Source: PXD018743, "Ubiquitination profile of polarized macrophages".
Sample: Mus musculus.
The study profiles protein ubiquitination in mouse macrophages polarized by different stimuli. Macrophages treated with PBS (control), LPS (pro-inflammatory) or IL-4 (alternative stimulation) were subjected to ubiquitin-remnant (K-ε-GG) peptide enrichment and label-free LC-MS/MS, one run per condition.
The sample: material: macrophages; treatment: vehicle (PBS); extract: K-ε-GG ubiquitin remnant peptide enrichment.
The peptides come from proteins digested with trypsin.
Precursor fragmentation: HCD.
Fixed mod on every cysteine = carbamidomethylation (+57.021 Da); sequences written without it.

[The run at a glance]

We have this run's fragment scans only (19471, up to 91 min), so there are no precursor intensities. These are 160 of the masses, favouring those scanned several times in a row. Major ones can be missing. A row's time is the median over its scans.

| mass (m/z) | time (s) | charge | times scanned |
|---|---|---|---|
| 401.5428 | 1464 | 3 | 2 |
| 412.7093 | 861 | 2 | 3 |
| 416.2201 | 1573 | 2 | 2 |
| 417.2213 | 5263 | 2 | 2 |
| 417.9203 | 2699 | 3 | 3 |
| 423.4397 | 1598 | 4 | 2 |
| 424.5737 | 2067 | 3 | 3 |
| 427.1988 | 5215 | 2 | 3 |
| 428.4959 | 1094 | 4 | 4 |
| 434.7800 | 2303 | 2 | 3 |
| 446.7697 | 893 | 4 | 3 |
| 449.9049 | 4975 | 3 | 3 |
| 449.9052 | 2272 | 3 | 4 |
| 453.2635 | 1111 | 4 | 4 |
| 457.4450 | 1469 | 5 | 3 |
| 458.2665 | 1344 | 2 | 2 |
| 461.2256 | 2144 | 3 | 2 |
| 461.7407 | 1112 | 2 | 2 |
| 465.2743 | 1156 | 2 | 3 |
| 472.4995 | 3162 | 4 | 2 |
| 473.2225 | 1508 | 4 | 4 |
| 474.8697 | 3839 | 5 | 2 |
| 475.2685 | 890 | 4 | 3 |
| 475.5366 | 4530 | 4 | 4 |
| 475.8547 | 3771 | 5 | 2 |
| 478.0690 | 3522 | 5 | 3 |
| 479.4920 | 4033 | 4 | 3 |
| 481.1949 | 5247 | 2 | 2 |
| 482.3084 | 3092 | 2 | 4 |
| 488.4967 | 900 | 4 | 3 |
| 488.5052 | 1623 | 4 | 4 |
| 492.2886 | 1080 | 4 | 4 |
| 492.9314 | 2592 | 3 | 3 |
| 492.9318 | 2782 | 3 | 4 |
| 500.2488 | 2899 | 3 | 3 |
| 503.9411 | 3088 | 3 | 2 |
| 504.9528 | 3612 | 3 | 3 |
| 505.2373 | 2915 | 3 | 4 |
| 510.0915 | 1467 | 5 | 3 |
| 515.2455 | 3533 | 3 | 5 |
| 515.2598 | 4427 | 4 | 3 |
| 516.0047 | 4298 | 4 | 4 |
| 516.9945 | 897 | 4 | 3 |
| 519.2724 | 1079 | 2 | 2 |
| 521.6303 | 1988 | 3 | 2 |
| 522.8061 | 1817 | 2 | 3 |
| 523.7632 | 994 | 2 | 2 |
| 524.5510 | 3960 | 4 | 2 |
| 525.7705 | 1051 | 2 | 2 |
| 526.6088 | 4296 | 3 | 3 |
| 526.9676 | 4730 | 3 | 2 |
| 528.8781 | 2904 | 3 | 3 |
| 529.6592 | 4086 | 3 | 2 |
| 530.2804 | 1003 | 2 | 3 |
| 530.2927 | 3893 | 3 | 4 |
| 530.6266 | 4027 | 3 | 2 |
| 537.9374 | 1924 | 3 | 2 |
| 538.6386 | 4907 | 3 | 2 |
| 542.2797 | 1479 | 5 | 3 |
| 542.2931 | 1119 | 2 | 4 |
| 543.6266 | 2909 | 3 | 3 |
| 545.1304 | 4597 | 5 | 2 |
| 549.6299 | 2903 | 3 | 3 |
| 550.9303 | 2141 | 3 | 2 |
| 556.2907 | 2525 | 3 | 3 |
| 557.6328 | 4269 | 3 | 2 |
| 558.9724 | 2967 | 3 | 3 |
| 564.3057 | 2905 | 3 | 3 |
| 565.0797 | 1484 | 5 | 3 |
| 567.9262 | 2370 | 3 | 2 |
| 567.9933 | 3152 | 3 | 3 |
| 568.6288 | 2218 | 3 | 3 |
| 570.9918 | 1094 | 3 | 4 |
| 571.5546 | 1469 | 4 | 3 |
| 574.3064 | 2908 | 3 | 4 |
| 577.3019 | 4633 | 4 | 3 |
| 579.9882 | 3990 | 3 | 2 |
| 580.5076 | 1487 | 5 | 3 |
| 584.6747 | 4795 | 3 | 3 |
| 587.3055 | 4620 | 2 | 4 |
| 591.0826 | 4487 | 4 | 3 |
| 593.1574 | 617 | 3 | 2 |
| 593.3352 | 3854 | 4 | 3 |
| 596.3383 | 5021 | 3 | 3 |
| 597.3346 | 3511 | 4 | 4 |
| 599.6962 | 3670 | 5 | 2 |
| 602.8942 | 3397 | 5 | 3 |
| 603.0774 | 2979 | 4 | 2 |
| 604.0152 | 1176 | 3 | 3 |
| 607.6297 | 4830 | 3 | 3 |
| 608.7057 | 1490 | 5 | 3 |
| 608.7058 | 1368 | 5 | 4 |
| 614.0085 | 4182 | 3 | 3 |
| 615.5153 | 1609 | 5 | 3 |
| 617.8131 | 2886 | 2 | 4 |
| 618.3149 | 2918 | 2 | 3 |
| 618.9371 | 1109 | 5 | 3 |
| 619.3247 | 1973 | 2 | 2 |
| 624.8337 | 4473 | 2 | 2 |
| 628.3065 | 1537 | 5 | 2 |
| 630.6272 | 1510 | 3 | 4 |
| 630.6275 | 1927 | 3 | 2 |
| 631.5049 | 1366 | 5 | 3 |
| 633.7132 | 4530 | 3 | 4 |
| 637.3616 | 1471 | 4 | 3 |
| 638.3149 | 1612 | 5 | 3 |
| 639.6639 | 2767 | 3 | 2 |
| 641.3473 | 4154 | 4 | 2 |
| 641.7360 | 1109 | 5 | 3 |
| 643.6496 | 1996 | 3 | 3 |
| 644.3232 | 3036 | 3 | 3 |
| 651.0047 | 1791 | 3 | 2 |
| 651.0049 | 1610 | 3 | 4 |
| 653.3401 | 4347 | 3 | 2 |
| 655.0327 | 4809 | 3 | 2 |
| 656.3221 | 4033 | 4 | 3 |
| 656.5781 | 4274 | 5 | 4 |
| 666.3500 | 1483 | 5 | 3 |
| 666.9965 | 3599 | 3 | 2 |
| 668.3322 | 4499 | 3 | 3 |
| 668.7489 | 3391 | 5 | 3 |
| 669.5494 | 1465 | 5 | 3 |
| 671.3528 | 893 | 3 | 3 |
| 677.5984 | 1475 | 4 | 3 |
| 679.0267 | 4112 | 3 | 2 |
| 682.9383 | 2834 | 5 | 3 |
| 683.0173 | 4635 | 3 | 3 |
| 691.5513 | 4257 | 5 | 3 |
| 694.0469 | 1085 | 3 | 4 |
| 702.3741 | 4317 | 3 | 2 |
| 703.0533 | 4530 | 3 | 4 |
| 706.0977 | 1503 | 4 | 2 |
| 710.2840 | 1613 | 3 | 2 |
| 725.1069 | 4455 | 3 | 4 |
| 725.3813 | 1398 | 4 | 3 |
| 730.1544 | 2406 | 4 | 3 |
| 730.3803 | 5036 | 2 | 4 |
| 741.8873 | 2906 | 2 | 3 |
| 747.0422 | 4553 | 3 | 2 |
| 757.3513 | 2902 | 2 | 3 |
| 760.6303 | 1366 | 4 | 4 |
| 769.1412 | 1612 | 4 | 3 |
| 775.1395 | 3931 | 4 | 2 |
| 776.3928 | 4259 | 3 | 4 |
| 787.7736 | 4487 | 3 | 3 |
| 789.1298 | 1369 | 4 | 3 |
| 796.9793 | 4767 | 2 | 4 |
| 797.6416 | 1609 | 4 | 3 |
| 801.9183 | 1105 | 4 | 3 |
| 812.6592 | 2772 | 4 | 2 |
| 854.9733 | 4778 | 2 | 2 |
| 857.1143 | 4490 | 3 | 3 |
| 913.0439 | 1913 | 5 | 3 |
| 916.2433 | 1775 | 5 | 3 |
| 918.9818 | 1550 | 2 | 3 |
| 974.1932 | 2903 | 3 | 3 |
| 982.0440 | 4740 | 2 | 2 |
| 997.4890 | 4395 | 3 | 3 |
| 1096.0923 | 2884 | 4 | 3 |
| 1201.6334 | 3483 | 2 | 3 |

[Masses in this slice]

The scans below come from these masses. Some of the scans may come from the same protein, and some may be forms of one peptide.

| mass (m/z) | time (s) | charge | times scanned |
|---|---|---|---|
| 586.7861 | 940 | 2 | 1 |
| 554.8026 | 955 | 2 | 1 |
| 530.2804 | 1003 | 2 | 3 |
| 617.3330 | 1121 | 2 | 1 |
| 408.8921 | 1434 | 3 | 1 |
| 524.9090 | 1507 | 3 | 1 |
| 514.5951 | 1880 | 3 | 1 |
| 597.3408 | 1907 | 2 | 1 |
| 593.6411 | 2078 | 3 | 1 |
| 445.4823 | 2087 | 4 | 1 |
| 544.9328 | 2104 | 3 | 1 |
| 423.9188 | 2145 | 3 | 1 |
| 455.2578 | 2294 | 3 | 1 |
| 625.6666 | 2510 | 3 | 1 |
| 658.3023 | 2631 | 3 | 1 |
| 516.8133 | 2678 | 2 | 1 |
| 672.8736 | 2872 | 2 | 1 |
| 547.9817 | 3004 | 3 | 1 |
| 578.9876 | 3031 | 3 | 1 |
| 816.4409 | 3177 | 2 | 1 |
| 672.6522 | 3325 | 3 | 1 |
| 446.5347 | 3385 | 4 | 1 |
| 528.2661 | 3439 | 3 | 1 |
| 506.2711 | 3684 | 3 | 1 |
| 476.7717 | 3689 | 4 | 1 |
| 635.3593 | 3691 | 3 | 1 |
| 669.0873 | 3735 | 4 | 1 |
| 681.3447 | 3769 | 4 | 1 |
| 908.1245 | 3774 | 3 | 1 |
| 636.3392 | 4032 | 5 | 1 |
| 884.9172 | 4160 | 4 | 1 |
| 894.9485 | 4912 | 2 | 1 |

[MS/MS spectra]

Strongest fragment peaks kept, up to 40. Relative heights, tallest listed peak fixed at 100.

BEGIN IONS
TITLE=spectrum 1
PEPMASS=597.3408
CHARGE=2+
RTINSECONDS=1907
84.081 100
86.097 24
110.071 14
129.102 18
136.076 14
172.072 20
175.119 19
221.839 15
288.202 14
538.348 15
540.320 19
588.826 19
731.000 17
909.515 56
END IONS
Peptide: NGIEK[GG]HLLR
P(correct): 99%
Peak labels: y1+ 175.12, y2+ 288.20, y4+ 538.35, y8++ 540.32, b2+ 172.07, parent-NH3++ 588.83, immonium L/I 86.10, immonium H 110.07

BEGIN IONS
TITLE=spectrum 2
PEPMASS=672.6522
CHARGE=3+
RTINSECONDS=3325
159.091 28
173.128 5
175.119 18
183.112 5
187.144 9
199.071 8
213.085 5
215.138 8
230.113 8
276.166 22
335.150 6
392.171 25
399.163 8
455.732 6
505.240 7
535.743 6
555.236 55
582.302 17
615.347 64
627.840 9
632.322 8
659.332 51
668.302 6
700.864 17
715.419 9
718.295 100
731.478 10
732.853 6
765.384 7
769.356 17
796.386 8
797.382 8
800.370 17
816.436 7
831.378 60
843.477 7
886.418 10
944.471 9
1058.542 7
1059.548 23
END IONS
Peptide: EQGK[GG]EVGETLLYYGCR
P(correct): 90%
Peak labels: y1+ 175.12, y2+ 335.15, y3+ 392.17, y4+ 555.24, y5+ 718.30, y6+ 831.38, y7+ 944.47, b5-H2O+ 668.30, a2+ 230.11, internal TL-CO 187.14, internal TL 215.14

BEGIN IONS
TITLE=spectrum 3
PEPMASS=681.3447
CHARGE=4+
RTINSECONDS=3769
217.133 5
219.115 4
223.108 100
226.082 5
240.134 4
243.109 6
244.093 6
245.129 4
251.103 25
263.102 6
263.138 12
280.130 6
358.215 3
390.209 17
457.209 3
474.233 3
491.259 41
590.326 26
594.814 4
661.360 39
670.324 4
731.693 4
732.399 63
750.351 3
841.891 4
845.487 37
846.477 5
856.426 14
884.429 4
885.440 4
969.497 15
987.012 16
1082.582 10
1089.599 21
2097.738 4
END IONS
Peptide: SYENQKPPFDAK[GG]NPFLAAVTTNR
P(correct): 90%
Peak labels: y3+ 390.21, y4+ 491.26, y5+ 590.33, y6+ 661.36, y7+ 732.40, y8+ 845.49, y10+ 1089.60, y17++ 987.01, b2+ 251.10, b6+ 750.35, y4-NH3+ 474.23, a2+ 223.11, internal PF-CO 217.13, internal EN-H2O 226.08, internal NQ 243.11, internal EN 244.09, internal PF 245.13, internal FD 263.10, internal PFL 358.22, internal PPFD 457.21

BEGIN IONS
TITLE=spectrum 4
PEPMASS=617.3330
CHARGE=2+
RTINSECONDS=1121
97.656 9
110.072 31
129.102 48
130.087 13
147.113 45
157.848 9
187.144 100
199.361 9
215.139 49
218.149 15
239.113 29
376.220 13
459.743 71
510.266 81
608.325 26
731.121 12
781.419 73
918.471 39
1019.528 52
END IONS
Peptide: TLTHYK[GG]SAAK
P(correct): 99%
Peak labels: y1+ 147.11, y2+ 218.15, y4+ 376.22, y6+ 781.42, y7+ 918.47, y7++ 459.74, y8+ 1019.53, y8++ 510.27, b2+ 215.14, y1-H2O+ 129.10, y1-NH3+ 130.09, a2+ 187.14, parent-H2O++ 608.33, internal TH 239.11, immonium H 110.07

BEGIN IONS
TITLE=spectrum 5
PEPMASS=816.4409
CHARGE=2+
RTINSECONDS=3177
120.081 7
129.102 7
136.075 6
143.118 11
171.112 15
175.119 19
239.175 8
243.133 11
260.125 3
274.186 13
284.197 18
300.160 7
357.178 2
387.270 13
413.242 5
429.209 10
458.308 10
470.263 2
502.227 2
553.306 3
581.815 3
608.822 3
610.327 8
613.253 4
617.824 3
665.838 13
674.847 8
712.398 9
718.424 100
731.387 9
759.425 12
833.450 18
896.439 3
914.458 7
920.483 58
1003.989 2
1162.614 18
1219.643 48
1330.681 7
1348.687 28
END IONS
Peptide: GLIEGK[GG]SDPYALVR
P(correct): 99%
Peak labels: y1+ 175.12, y2+ 274.19, y3+ 387.27, y4+ 458.31, y6+ 718.42, y7+ 833.45, y8+ 920.48, y9+ 1162.61, y9++ 581.82, y10+ 1219.64, y10++ 610.33, y11+ 1348.69, y11++ 674.85, y12++ 731.39, b2+ 171.11, b3+ 284.20, b4+ 413.24, b5+ 470.26, b6+ 712.40, b8+ 914.46, y11-H2O+ 1330.68, y11-H2O++ 665.84, b8-H2O+ 896.44, a2+ 143.12, internal IE 243.13, internal EGK[GG] 429.21, internal GK[GG]SD 502.23, immonium Y 136.08

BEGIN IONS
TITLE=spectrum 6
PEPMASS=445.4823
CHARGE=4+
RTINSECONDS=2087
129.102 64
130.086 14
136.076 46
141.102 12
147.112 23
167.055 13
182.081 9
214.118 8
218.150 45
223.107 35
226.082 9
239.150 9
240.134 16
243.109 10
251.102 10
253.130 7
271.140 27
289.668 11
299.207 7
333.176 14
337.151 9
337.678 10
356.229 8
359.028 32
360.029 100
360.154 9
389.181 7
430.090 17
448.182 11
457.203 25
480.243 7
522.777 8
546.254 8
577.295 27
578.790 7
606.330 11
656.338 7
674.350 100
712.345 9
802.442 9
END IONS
Peptide: LK[GG]SYENQKPPFDAK
P(correct): 99%
Peak labels: y1+ 147.11, y2+ 218.15, y3+ 333.18, y4+ 480.24, y5+ 577.30, y6+ 674.35, y6++ 337.68, y7+ 802.44, y9++ 522.78, y12++ 712.35, b2+ 356.23, b4+ 606.33, y1-H2O+ 129.10, y1-NH3+ 130.09, y6-H2O+ 656.34, y10-NH3++ 578.79, internal SY-CO 223.11, internal NQ 243.11, internal SY 251.10, internal PFD 360.15, immonium Y 136.08

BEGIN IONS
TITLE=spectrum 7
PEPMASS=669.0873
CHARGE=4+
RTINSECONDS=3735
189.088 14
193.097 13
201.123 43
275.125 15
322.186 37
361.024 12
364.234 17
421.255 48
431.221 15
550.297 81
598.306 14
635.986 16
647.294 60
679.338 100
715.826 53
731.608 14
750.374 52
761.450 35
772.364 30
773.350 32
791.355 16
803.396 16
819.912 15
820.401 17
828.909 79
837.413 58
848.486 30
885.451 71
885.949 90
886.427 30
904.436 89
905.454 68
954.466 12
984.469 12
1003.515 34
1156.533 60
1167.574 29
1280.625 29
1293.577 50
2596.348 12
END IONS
Peptide: STK[GG]SGDTLLLLHHGDFSAEEVFR
P(correct): 99%
Peak labels: y2+ 322.19, y3+ 421.26, y4+ 550.30, y5+ 679.34, y6+ 750.37, y7+ 837.41, y8+ 984.47, y10+ 1156.53, y11+ 1293.58, y11++ 647.29, y12++ 715.83, y13++ 772.36, y14++ 828.91, y15++ 885.45, b2+ 189.09, b3+ 431.22, b7+ 791.36, b8+ 904.44, y14-H2O++ 819.91, y14-NH3++ 820.40, b7-H2O+ 773.35, b8-H2O+ 886.43, b21-H2O++ 1167.57, internal HH 275.13, internal LLH 364.23, y15++ 13C 885.95

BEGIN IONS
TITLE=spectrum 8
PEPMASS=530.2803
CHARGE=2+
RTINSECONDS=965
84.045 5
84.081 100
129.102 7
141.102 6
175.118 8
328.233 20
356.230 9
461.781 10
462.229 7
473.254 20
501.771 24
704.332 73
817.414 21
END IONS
Peptide: K[GG]LNQGTER
P(correct): 99%
Peak labels: y1+ 175.12, y4+ 462.23, y6+ 704.33, y7+ 817.41, b2+ 356.23, a2+ 328.23, immonium E-H2O 84.05

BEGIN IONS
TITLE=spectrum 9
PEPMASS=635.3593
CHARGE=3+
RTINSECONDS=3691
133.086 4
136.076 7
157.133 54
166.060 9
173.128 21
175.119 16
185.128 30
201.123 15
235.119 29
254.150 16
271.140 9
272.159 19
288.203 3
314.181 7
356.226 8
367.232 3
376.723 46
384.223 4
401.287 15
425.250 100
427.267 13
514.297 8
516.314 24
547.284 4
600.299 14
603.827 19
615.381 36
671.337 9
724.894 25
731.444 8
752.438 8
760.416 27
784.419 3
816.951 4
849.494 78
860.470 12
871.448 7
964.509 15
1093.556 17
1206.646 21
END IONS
Peptide: ALSLAK[GG]LEDPHVDIIR
P(correct): 99%
Peak labels: y1+ 175.12, y2+ 288.20, y3+ 401.29, y4+ 516.31, y5+ 615.38, y6+ 752.44, y6++ 376.72, y7+ 849.49, y7++ 425.25, y8+ 964.51, y9+ 1093.56, y9++ 547.28, y10+ 1206.65, y10++ 603.83, y11++ 724.89, y12++ 760.42, y13++ 816.95, y14++ 860.47, b2+ 185.13, b3+ 272.16, b3-H2O+ 254.15, b4-H2O+ 367.23, a2+ 157.13, internal LS-CO 173.13, internal LS 201.12, internal PH 235.12, internal AK[GG] 314.18, internal K[GG]L 356.23, internal LAK[GG] 427.27, internal SLAK[GG] 514.30, internal K[GG]LED 600.30

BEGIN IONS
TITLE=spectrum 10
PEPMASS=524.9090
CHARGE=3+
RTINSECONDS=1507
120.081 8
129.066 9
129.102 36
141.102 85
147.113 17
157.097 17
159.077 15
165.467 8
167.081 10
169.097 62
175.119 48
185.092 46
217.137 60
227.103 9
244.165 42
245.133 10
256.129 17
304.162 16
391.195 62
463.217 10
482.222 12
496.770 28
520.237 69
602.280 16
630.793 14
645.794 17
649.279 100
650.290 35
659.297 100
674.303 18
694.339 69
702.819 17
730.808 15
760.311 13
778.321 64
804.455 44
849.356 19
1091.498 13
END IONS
Peptide: APSPEK[GG]AEEESER
P(correct): 99%
Peak labels: y1+ 175.12, y2+ 304.16, y3+ 391.20, y4+ 520.24, y5+ 649.28, y6+ 778.32, y7+ 849.36, y8+ 1091.50, y10++ 659.30, y11++ 702.82, b2+ 169.10, b3+ 256.13, b5+ 482.22, y6-H2O+ 760.31, y10-H2O++ 650.29, a2+ 141.10, internal PS-CO 157.10, internal PS-H2O 167.08, internal PS 185.09, internal PE 227.10

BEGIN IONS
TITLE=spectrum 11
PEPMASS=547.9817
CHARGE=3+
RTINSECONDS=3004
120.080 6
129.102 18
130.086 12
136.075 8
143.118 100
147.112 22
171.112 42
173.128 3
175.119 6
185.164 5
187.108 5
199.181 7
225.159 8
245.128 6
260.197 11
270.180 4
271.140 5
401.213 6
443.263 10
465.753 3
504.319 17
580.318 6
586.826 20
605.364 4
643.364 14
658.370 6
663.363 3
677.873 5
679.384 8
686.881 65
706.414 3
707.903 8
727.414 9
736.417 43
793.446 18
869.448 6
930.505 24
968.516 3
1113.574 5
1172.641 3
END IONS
Peptide: GLVSLK[GG]HSTTPFLK
P(correct): 99%
Peak labels: y1+ 147.11, y2+ 260.20, y4+ 504.32, y5+ 605.36, y6+ 706.41, y7+ 793.45, y8+ 930.51, y8++ 465.75, y9+ 1172.64, y9++ 586.83, y10++ 643.36, y11++ 686.88, y12++ 736.42, b2+ 171.11, b3+ 270.18, y1-H2O+ 129.10, y1-NH3+ 130.09, y11-H2O++ 677.87, y12-H2O++ 727.41, a2+ 143.12, internal VS 187.11, internal PF 245.13, internal SLK[GG] 443.26, internal SLK[GG]H 580.32, immonium F 120.08

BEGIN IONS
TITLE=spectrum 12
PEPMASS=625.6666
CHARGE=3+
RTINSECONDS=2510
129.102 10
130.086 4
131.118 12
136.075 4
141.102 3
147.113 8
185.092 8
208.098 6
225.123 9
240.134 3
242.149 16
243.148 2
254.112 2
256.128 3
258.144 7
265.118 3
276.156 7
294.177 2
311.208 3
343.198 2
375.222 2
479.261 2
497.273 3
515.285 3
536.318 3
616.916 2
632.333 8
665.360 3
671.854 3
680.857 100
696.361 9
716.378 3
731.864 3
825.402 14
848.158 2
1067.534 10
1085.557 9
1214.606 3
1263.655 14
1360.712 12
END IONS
Peptide: IQTTAPPVK[GG]ESSFVEK
P(correct): 99%
Peak labels: y1+ 147.11, y2+ 276.16, y3+ 375.22, y6+ 696.36, y7+ 825.40, y8+ 1067.53, y10+ 1263.66, y10++ 632.33, y11+ 1360.71, y11++ 680.86, y12++ 716.38, b2+ 242.15, b3+ 343.20, b5+ 515.29, y1-H2O+ 129.10, y1-NH3+ 130.09, y2-H2O+ 258.14, y11-H2O++ 671.85, b2-NH3+ 225.12, b5-H2O+ 497.27, internal PPVK[GG] 536.32, internal PPVK[GG]E 665.36

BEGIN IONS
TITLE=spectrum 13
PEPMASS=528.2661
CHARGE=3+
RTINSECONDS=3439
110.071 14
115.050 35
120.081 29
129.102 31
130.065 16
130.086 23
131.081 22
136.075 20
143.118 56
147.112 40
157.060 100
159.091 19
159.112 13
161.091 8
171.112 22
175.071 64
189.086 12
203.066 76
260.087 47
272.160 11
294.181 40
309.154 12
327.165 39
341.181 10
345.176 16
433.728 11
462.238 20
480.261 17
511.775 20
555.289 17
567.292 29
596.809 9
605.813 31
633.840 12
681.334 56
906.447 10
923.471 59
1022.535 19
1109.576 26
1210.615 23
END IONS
Peptide: SDGITSVK[GG]NSWFK
P(correct): 99%
Peak labels: y1+ 147.11, y2+ 294.18, y3+ 480.26, y4+ 567.29, y5+ 681.33, y6+ 923.47, y6++ 462.24, y7+ 1022.54, y7++ 511.78, y8+ 1109.58, y8++ 555.29, y9+ 1210.62, y9++ 605.81, b2+ 203.07, b3+ 260.09, y1-H2O+ 129.10, y1-NH3+ 130.09, y6-NH3+ 906.45, y9-H2O++ 596.81, a2+ 175.07, internal GI-CO 143.12, internal TS-CO 161.09, internal GI 171.11, internal TS 189.09, internal GIT 272.16, immonium F 120.08, immonium W 159.09

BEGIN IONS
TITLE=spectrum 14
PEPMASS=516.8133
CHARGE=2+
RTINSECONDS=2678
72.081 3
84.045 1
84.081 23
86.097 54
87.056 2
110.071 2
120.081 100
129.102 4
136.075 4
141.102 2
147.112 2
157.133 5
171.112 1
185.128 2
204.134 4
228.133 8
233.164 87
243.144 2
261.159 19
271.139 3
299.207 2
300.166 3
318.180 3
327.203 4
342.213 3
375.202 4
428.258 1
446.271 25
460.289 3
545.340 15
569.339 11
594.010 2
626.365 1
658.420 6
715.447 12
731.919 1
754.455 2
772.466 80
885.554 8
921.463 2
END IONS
Peptide: FLGGLVK[GG]GK
P(correct): 99%
Peak labels: y1+ 147.11, y2+ 204.13, y3+ 446.27, y4+ 545.34, y5+ 658.42, y6+ 715.45, y7+ 772.47, y8+ 885.55, b2+ 261.16, b3+ 318.18, b4+ 375.20, y1-H2O+ 129.10, y3-H2O+ 428.26, b6-H2O+ 569.34, a2+ 233.16, internal LG 171.11, internal LGG 228.13, internal K[GG]G 300.17, internal GGLV 327.20, internal VK[GG] 342.21, immonium V 72.08, immonium K-NH3 84.08, immonium L/I 86.10, immonium F 120.08

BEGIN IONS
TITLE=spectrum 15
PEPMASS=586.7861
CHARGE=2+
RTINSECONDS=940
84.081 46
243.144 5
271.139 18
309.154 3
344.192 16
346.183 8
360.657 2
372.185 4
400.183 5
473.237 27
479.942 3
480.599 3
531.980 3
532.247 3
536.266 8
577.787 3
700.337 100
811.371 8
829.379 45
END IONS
Peptide: TK[GG]EPAGENGR
P(correct): 99%
Peak labels: y3+ 346.18, y5+ 532.25, y7+ 700.34, y8+ 829.38, y9++ 536.27, b2+ 344.19, b3+ 473.24, y8-H2O+ 811.37, internal K[GG]E 372.19

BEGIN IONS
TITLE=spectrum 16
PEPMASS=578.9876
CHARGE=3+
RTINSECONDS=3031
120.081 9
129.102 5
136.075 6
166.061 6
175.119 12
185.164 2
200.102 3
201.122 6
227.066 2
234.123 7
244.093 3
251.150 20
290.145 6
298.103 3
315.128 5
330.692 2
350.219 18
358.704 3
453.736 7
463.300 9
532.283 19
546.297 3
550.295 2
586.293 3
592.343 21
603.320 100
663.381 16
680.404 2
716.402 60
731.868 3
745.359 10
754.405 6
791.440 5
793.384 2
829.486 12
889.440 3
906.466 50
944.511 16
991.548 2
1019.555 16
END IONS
Peptide: IHVLEAQDLIAK[GG]DR
P(correct): 99%
Peak labels: y1+ 175.12, y2+ 290.15, y3+ 532.28, y4+ 603.32, y5+ 716.40, y5++ 358.70, y6+ 829.49, y7+ 944.51, b2+ 251.15, b3+ 350.22, b4+ 463.30, b5+ 592.34, b6+ 663.38, b7+ 791.44, b8+ 906.47, b8++ 453.74, b9+ 1019.56, y4-NH3+ 586.29, b8-NH3+ 889.44, a9+ 991.55, internal AQ 200.10, internal QD 244.09, internal AQD 315.13

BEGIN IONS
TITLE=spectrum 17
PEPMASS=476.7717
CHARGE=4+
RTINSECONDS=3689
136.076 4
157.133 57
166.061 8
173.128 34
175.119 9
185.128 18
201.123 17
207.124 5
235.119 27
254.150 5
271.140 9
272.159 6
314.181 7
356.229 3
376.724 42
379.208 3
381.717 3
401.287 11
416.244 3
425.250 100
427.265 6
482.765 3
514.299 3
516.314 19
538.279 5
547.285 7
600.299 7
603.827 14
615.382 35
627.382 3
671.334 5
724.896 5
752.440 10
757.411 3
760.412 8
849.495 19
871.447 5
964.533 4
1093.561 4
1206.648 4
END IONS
Same neutral mass as scan 9, in a different charge state and at about the same time. Recurring here: scan 9's y7+, y7++, y9+, y9++, y10+, y10++, y11++ and y12++.
Peptide: ALSLAK[GG]LEDPHVDIIR
P(correct): 99%
Peak labels: y1+ 175.12, y3+ 401.29, y4+ 516.31, y5+ 615.38, y6+ 752.44, y6++ 376.72, y7+ 849.50, y7++ 425.25, y8++ 482.77, y9+ 1093.56, y9++ 547.29, y10+ 1206.65, y10++ 603.83, y11++ 724.90, y12++ 760.41, b2+ 185.13, b3+ 272.16, y7-H2O++ 416.24, y9-H2O++ 538.28, b3-H2O+ 254.15, a2+ 157.13, internal LS-CO 173.13, internal LS 201.12, internal PH-CO 207.12, internal PH 235.12, internal AK[GG] 314.18, internal K[GG]L 356.23, internal LAK[GG] 427.27, internal SLAK[GG] 514.30, internal K[GG]LED 600.30

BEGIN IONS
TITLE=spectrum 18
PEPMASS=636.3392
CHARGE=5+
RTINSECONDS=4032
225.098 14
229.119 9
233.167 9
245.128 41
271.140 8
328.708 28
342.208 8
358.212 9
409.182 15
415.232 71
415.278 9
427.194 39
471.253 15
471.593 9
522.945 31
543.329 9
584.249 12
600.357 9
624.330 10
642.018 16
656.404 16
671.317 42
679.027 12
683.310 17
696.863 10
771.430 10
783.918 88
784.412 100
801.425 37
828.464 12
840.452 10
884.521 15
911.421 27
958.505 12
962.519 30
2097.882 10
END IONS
Peptide: HSTTPFLK[GG]VEPFLPGHYEVLDLKPNGK
P(correct): 99%
Peak labels: y4+ 415.23, y5+ 543.33, y6+ 656.40, y6++ 328.71, y7+ 771.43, y8+ 884.52, y12+++ 471.59, y14++ 783.92, y14+++ 522.95, y15++ 840.45, y17++ 962.52, y17+++ 642.02, b2+ 225.10, b4+ 427.19, b6+ 671.32, b7+ 784.41, b4-H2O+ 409.18, internal VE 229.12, internal PF 245.13, internal PFL 358.21, internal PGHYE 584.25, internal PFLK[GG]VE 828.46

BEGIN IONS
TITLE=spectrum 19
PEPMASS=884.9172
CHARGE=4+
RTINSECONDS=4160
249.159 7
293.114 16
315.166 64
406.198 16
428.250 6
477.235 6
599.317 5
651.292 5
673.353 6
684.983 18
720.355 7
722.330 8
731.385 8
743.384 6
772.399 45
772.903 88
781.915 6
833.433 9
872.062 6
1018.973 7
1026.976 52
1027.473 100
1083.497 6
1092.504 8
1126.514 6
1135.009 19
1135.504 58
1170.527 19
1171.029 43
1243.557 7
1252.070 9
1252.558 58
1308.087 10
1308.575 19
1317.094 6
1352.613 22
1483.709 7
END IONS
Peptide: TNVLYELAQYASEPSEQEHLHK[GG]MASSSGEGK isolated at M+2
P(correct): 90%
Peak labels: y7+ 651.29, y8+ 722.33, y18++ 1026.98, y18+++ 684.98, y20++ 1135.01, y21++ 1170.53, y22++ 1252.07, b3+ 315.17, b4+ 428.25, b6+ 720.36, b7+ 833.43, internal LYE 406.20, internal YELA 477.24, y18++ 13C 1027.47, y20++ 13C 1135.50, y21++ 13C 1171.03

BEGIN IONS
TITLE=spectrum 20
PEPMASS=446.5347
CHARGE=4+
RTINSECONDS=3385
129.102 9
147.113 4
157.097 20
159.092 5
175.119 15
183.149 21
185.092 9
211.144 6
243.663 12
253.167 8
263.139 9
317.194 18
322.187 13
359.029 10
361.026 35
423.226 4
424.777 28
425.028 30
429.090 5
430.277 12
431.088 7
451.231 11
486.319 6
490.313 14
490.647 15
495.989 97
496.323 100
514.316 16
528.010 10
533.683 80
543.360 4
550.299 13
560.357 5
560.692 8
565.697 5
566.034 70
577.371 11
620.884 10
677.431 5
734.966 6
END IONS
Peptide: SPLPRGIIRIHLLAAR
P(correct): 90%
Peak labels: y1+ 175.12, y3+ 317.19, y4+ 430.28, y5+ 543.36, y13+++ 495.99, y14+++ 533.68, y15+++ 566.03, y15++++ 424.78, b2+ 185.09, b11++ 620.88, b12++ 677.43, y13-NH3++ 734.97, a2+ 157.10, internal PL-CO 183.15, internal PL 211.14, y15++++ 13C 425.03, y13+++ 13C 496.32

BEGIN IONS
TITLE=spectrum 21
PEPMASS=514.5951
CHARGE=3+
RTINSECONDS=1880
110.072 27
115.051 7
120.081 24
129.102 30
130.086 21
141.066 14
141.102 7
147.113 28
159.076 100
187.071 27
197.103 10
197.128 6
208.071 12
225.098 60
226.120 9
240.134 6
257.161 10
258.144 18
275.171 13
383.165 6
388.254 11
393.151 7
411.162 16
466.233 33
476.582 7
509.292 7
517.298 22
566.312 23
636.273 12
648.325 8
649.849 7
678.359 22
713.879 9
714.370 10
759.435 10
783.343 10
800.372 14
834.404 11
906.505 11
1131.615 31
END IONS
Peptide: DASHPQFK[GG]EIQK
P(correct): 99%
Peak labels: y1+ 147.11, y2+ 275.17, y3+ 388.25, y4+ 517.30, y5+ 759.44, y6+ 906.51, y8+ 1131.62, y8++ 566.31, y10++ 678.36, y11++ 713.88, b2+ 187.07, b4+ 411.16, b6+ 636.27, b7+ 783.34, y1-H2O+ 129.10, y1-NH3+ 130.09, y2-H2O+ 257.16, y2-NH3+ 258.14, b4-H2O+ 393.15, b7-H2O++ 383.17, a2+ 159.08, internal SH-CO 197.10, internal SH 225.10, internal PQ 226.12, immonium H 110.07, immonium F 120.08

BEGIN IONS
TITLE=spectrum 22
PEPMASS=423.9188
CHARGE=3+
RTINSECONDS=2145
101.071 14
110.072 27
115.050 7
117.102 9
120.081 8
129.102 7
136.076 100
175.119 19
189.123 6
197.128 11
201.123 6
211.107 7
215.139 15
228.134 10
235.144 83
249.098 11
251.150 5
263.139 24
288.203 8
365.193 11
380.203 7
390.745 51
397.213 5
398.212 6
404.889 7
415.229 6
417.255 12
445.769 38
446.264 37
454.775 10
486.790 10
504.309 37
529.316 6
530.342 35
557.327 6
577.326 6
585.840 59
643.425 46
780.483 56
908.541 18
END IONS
Peptide: VYVQHLLK[GG]R
P(correct): 99%
Peak labels: y1+ 175.12, y2+ 417.26, y3+ 530.34, y4+ 643.43, y5+ 780.48, y5++ 390.75, y6+ 908.54, y6++ 454.78, y7++ 504.31, y8++ 585.84, b2+ 263.14, y6-NH3++ 446.26, y8-NH3++ 577.33, a2+ 235.14, internal VQ 228.13, internal HL 251.15, internal VQH 365.19, immonium Q 101.07, immonium H 110.07, immonium Y 136.08

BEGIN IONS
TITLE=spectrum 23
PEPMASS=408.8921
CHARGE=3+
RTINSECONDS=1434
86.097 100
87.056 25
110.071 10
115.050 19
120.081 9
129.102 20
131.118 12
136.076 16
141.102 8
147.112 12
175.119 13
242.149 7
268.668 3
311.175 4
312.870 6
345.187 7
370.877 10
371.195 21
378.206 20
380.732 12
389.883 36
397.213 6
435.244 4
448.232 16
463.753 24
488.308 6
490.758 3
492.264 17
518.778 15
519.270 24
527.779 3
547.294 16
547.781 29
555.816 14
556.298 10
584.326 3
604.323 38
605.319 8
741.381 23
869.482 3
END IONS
Peptide: LQK[GG]HGVCIR
P(correct): 99%
Peak labels: y1+ 175.12, y3+ 448.23, y5+ 604.32, y6+ 741.38, y6++ 371.20, y7++ 492.26, y8++ 556.30, b2+ 242.15, b4++ 311.18, y8-NH3++ 547.78, immonium L/I 86.10, immonium H 110.07

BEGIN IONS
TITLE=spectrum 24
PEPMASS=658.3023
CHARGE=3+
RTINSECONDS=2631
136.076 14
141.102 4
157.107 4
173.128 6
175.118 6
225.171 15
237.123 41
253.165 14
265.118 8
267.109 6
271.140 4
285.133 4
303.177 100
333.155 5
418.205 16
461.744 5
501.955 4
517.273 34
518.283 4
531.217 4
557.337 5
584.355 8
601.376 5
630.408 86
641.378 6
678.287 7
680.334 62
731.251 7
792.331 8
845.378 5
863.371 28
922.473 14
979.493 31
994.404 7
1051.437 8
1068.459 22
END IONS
Peptide: TYEHFNAMGK[GG]YVDQR
P(correct): 99%
Peak labels: y1+ 175.12, y2+ 303.18, y3+ 418.21, y4+ 517.27, y5+ 680.33, y6+ 922.47, y6++ 461.74, y7+ 979.49, b2+ 265.12, b4+ 531.22, b5+ 678.29, b6+ 792.33, b7+ 863.37, b8+ 994.40, b9+ 1051.44, y1-H2O+ 157.11, a2+ 237.12, internal EH 267.11, internal HF 285.13, internal FNA 333.16, immonium Y 136.08

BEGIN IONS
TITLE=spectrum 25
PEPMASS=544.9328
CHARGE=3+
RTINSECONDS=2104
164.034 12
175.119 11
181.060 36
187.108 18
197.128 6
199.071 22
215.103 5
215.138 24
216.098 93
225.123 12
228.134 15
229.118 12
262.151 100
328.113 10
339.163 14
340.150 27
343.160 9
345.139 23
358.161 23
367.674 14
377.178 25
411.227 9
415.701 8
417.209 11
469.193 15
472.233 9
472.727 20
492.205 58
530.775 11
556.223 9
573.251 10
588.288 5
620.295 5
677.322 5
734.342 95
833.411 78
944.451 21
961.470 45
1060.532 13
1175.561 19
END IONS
Peptide: SQELDVQVK[GG]DDSR
P(correct): 99%
Peak labels: y1+ 175.12, y2+ 262.15, y3+ 377.18, y4+ 492.21, y5+ 734.34, y5++ 367.67, y6+ 833.41, y6++ 417.21, y7+ 961.47, y8+ 1060.53, y8++ 530.78, y9+ 1175.56, y9++ 588.29, b2+ 216.10, b3+ 345.14, b5+ 573.25, y7-NH3+ 944.45, y7-H2O++ 472.23, y7-NH3++ 472.73, b2-NH3+ 199.07, b3-NH3+ 328.11, b5-NH3+ 556.22, b10-NH3++ 620.30, b11-H2O++ 677.32, internal DV-CO 187.11, internal DV 215.10, internal VQ 228.13, internal LD 229.12, internal ELD-H2O 340.15, internal DVQ 343.16, internal ELD 358.16

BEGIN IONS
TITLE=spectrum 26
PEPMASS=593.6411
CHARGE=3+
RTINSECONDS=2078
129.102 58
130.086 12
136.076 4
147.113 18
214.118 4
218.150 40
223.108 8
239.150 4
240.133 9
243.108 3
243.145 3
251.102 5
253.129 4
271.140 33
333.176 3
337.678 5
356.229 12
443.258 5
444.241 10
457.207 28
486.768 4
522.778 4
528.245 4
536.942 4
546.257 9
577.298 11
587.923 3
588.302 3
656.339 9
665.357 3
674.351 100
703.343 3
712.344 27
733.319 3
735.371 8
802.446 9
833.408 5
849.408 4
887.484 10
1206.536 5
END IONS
Same neutral mass as scan 6, in a different charge state and at about the same time. Shared peaks include scan 6's y2+, y3+, y5+, y6+, y6++, y7+, y9++ and y12++.
Peptide: LK[GG]SYENQKPPFDAK
P(correct): 99%
Peak labels: y1+ 147.11, y2+ 218.15, y3+ 333.18, y5+ 577.30, y6+ 674.35, y6++ 337.68, y7+ 802.45, y9++ 522.78, y12++ 712.34, y13++ 833.41, b2+ 356.23, b3+ 443.26, b5+ 735.37, b6+ 849.41, y1-H2O+ 129.10, y1-NH3+ 130.09, y6-H2O+ 656.34, y12-H2O++ 703.34, internal SY-CO 223.11, internal NQ 243.11, internal SY 251.10, internal PPFD 457.21, internal PPFDA 528.25, immonium Y 136.08

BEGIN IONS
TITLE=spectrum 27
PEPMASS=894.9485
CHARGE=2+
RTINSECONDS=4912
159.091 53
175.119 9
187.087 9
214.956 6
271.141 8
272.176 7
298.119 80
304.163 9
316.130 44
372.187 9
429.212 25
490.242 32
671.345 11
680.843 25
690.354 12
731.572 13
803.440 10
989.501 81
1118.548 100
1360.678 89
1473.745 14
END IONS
Peptide: [Acetyl]-SWIK[GG]EGELSLWER
P(correct): 99%
Peak labels: y1+ 175.12, y2+ 304.16, y3+ 490.24, y5+ 690.35, y6+ 803.44, y8+ 989.50, y9+ 1118.55, y10+ 1360.68, y10++ 680.84, y11+ 1473.75, b2+ 316.13, b3+ 429.21, b4+ 671.35, b2-H2O+ 298.12, internal K[GG]E 372.19, immonium W 159.09

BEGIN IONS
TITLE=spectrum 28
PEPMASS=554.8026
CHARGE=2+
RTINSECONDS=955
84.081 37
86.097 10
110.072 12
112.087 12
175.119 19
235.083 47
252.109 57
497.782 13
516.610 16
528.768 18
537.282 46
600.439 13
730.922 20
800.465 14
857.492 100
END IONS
Peptide: NHGALQK[GG]AR
P(correct): 99%
Peak labels: y1+ 175.12, y6+ 800.47, y7+ 857.49, y8++ 497.78, b2+ 252.11, b2-NH3+ 235.08, immonium L/I 86.10, immonium H 110.07, immonium R-NH3 112.09

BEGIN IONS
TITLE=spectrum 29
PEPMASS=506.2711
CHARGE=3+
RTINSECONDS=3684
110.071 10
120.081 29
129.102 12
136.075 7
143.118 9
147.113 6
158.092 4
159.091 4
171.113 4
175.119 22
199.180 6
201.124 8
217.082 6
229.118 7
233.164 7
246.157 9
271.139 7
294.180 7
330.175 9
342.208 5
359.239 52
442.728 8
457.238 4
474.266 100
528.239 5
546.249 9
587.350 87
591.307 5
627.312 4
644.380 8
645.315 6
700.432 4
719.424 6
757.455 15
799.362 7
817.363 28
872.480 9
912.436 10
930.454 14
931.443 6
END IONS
Peptide: SK[GG]SEVDGLLDLAR
P(correct): 99%
Peak labels: y1+ 175.12, y2+ 246.16, y3+ 359.24, y4+ 474.27, y5+ 587.35, y5++ 294.18, y6+ 700.43, y7+ 757.46, y8+ 872.48, b2+ 330.18, b4+ 546.25, b5+ 645.32, b7+ 817.36, b8+ 930.45, y1-NH3+ 158.09, y3-NH3+ 342.21, y4-NH3+ 457.24, b4-H2O+ 528.24, b5-H2O+ 627.31, b7-H2O+ 799.36, b8-H2O+ 912.44, internal GL-CO 143.12, internal GL 171.11, internal EV-CO 201.12, internal SE 217.08, internal EV 229.12

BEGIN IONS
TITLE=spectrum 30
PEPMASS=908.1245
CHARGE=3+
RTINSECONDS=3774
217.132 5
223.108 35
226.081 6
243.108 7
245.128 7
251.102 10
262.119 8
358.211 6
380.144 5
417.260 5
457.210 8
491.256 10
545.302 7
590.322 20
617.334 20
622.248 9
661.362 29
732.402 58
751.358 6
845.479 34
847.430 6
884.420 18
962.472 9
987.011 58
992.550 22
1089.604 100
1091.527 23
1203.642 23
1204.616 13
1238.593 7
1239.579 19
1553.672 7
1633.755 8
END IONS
The same neutral mass as scan 3, in a different charge state and at about the same time. Shared peaks include that scan's b2+, y4+, y5+, y6+, y7+, y8+, y10+ and y17++.
Peptide: SYENQKPPFDAK[GG]NPFLAAVTTNR
P(correct): 99%
Peak labels: y4+ 491.26, y5+ 590.32, y6+ 661.36, y7+ 732.40, y8+ 845.48, y9+ 992.55, y10+ 1089.60, y10++ 545.30, y11+ 1203.64, y17++ 987.01, b2+ 251.10, b3+ 380.14, b5+ 622.25, b9+ 1091.53, b13+ 1633.76, b12-H2O++ 751.36, a2+ 223.11, internal PF-CO 217.13, internal NQ 243.11, internal PF 245.13, internal PFL 358.21, internal PPFD 457.21

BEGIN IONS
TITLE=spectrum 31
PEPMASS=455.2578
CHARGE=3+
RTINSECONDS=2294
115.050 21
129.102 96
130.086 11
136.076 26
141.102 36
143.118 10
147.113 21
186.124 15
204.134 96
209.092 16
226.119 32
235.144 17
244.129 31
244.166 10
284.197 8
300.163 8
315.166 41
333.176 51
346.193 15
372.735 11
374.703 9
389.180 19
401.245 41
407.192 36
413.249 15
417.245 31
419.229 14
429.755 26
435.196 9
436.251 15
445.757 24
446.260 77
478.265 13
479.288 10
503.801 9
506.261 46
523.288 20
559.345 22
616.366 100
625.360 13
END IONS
Peptide: DKYVK[GG]GLIEGK
P(correct): 99%
Peak labels: y1+ 147.11, y2+ 204.13, y3+ 333.18, y4+ 446.26, y5+ 559.35, y6+ 616.37, y7++ 429.76, y8++ 479.29, b2+ 244.13, b3+ 407.19, b4+ 506.26, b5++ 374.70, y1-H2O+ 129.10, y1-NH3+ 130.09, y2-H2O+ 186.12, y3-H2O+ 315.17, b2-H2O+ 226.12, b3-H2O+ 389.18, a4+ 478.27, internal GLI 284.20, internal K[GG]GL 413.25, immonium Y 136.08

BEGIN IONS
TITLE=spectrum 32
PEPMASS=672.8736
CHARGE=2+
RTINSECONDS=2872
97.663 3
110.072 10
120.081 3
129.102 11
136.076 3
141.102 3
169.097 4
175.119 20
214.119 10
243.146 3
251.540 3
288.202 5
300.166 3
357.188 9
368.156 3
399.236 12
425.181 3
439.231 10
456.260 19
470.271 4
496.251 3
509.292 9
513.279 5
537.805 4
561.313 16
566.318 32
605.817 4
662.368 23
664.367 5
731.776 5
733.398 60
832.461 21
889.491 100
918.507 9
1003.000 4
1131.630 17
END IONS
Peptide: VNK[GG]GVATSWLR
P(correct): 99%
Peak labels: y1+ 175.12, y2+ 288.20, y4+ 561.31, y5+ 662.37, y6+ 733.40, y7+ 832.46, y8+ 889.49, y9+ 1131.63, y9++ 566.32, b2+ 214.12, b3+ 456.26, b4+ 513.28, b3-NH3+ 439.23, b4-NH3+ 496.25, parent-NH3++ 664.37, internal K[GG]G 300.17, internal NK[GG] 357.19, internal K[GG]GV 399.24, internal K[GG]GVA 470.27

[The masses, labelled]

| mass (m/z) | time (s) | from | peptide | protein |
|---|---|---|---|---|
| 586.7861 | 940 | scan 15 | TK[GG]EPAGENGR | Por |
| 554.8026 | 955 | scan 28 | NHGALQK[GG]AR | Dhdds |
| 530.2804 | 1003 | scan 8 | K[GG]LNQGTER | Por |
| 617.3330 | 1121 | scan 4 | TLTHYK[GG]SAAK | Asns |
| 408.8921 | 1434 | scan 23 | LQK[GG]HGVCIR | Dhdds |
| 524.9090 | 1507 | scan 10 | APSPEK[GG]AEEESER | Asns |
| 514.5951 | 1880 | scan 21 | DASHPQFK[GG]EIQK | Isoc2a |
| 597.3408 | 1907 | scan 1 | NGIEK[GG]HLLR | Asns |
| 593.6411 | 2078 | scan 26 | LK[GG]SYENQKPPFDAK | Por |
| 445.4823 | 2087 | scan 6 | LK[GG]SYENQKPPFDAK | Por |
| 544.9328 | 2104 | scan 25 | SQELDVQVK[GG]DDSR | Esyt1 |
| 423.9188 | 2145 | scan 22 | VYVQHLLK[GG]R | Por |
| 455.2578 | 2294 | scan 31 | DKYVK[GG]GLIEGK | Esyt1 |
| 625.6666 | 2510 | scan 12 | IQTTAPPVK[GG]ESSFVEK | Por |
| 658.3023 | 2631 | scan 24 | TYEHFNAMGK[GG]YVDQR | Por |
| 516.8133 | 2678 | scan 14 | FLGGLVK[GG]GK | Esyt1 |
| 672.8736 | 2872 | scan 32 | VNK[GG]GVATSWLR | Por |
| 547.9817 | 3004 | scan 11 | GLVSLK[GG]HSTTPFLK | Asns |
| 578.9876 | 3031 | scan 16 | IHVLEAQDLIAK[GG]DR | Esyt1 |
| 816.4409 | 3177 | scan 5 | GLIEGK[GG]SDPYALVR | Esyt1 |
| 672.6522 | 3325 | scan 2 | EQGK[GG]EVGETLLYYGCR | Por |
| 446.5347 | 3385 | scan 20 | SPLPRGIIRIHLLAAR | Esyt1 |
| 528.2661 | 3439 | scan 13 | SDGITSVK[GG]NSWFK | Asns |
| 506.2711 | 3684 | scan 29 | SK[GG]SEVDGLLDLAR | Dhdds |
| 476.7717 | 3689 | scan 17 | ALSLAK[GG]LEDPHVDIIR | Tmem43 |
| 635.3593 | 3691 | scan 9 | ALSLAK[GG]LEDPHVDIIR | Tmem43 |
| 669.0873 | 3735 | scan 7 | STK[GG]SGDTLLLLHHGDFSAEEVFR | Tmem43 |
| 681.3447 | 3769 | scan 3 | SYENQKPPFDAK[GG]NPFLAAVTTNR | Por |
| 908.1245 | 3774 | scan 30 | SYENQKPPFDAK[GG]NPFLAAVTTNR | Por |
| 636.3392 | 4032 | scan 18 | HSTTPFLK[GG]VEPFLPGHYEVLDLKPNGK | Asns |
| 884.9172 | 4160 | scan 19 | TNVLYELAQYASEPSEQEHLHK[GG]MASSSGEGK isolated at M+2 | Por |
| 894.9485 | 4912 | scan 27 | [Acetyl]-SWIK[GG]EGELSLWER | Dhdds |

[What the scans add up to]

- Scans 1, 4, 10, 11, 13 and 18: 6 peptides of Asparagine synthetase [glutamine-hydrolyzing] (Asns, Q61024). These scans cover residues 163-195, 380-392, 441-449, 471-483 and 551-560 of its 561 residues.
- Scans 2, 3, 6, 8, 12, 15, 19, 22, 24, 26, 30 and 32: 10 peptides of NADPH--cytochrome P450 reductase (Por, P37040). These scans cover residues 57-72, 177-191, 266-298, 383-413, 485-505, 552-567 and 603-611 of its 678 residues.
- Scans 5, 14, 16, 20, 25 and 31: 6 peptides of Extended synaptotagmin-1 (Esyt1, Q3U7R1). These scans cover residues 314-329, 335-353, 528-540 and 638-660 of its 1092 residues.
- Scans 7, 9 and 17: 2 peptides of Transmembrane protein 43 (Tmem43, Q9DBS1). These scans cover residues 205-220 and 276-298 of its 400 residues.
- Scans 23, 27, 28 and 29: 4 peptides of Dehydrodolichyl diphosphate synthase complex subunit Dhdds (Dhdds, Q99KU1). These scans cover residues 2-14, 86-98, 111-119 and 250-258 of its 333 residues.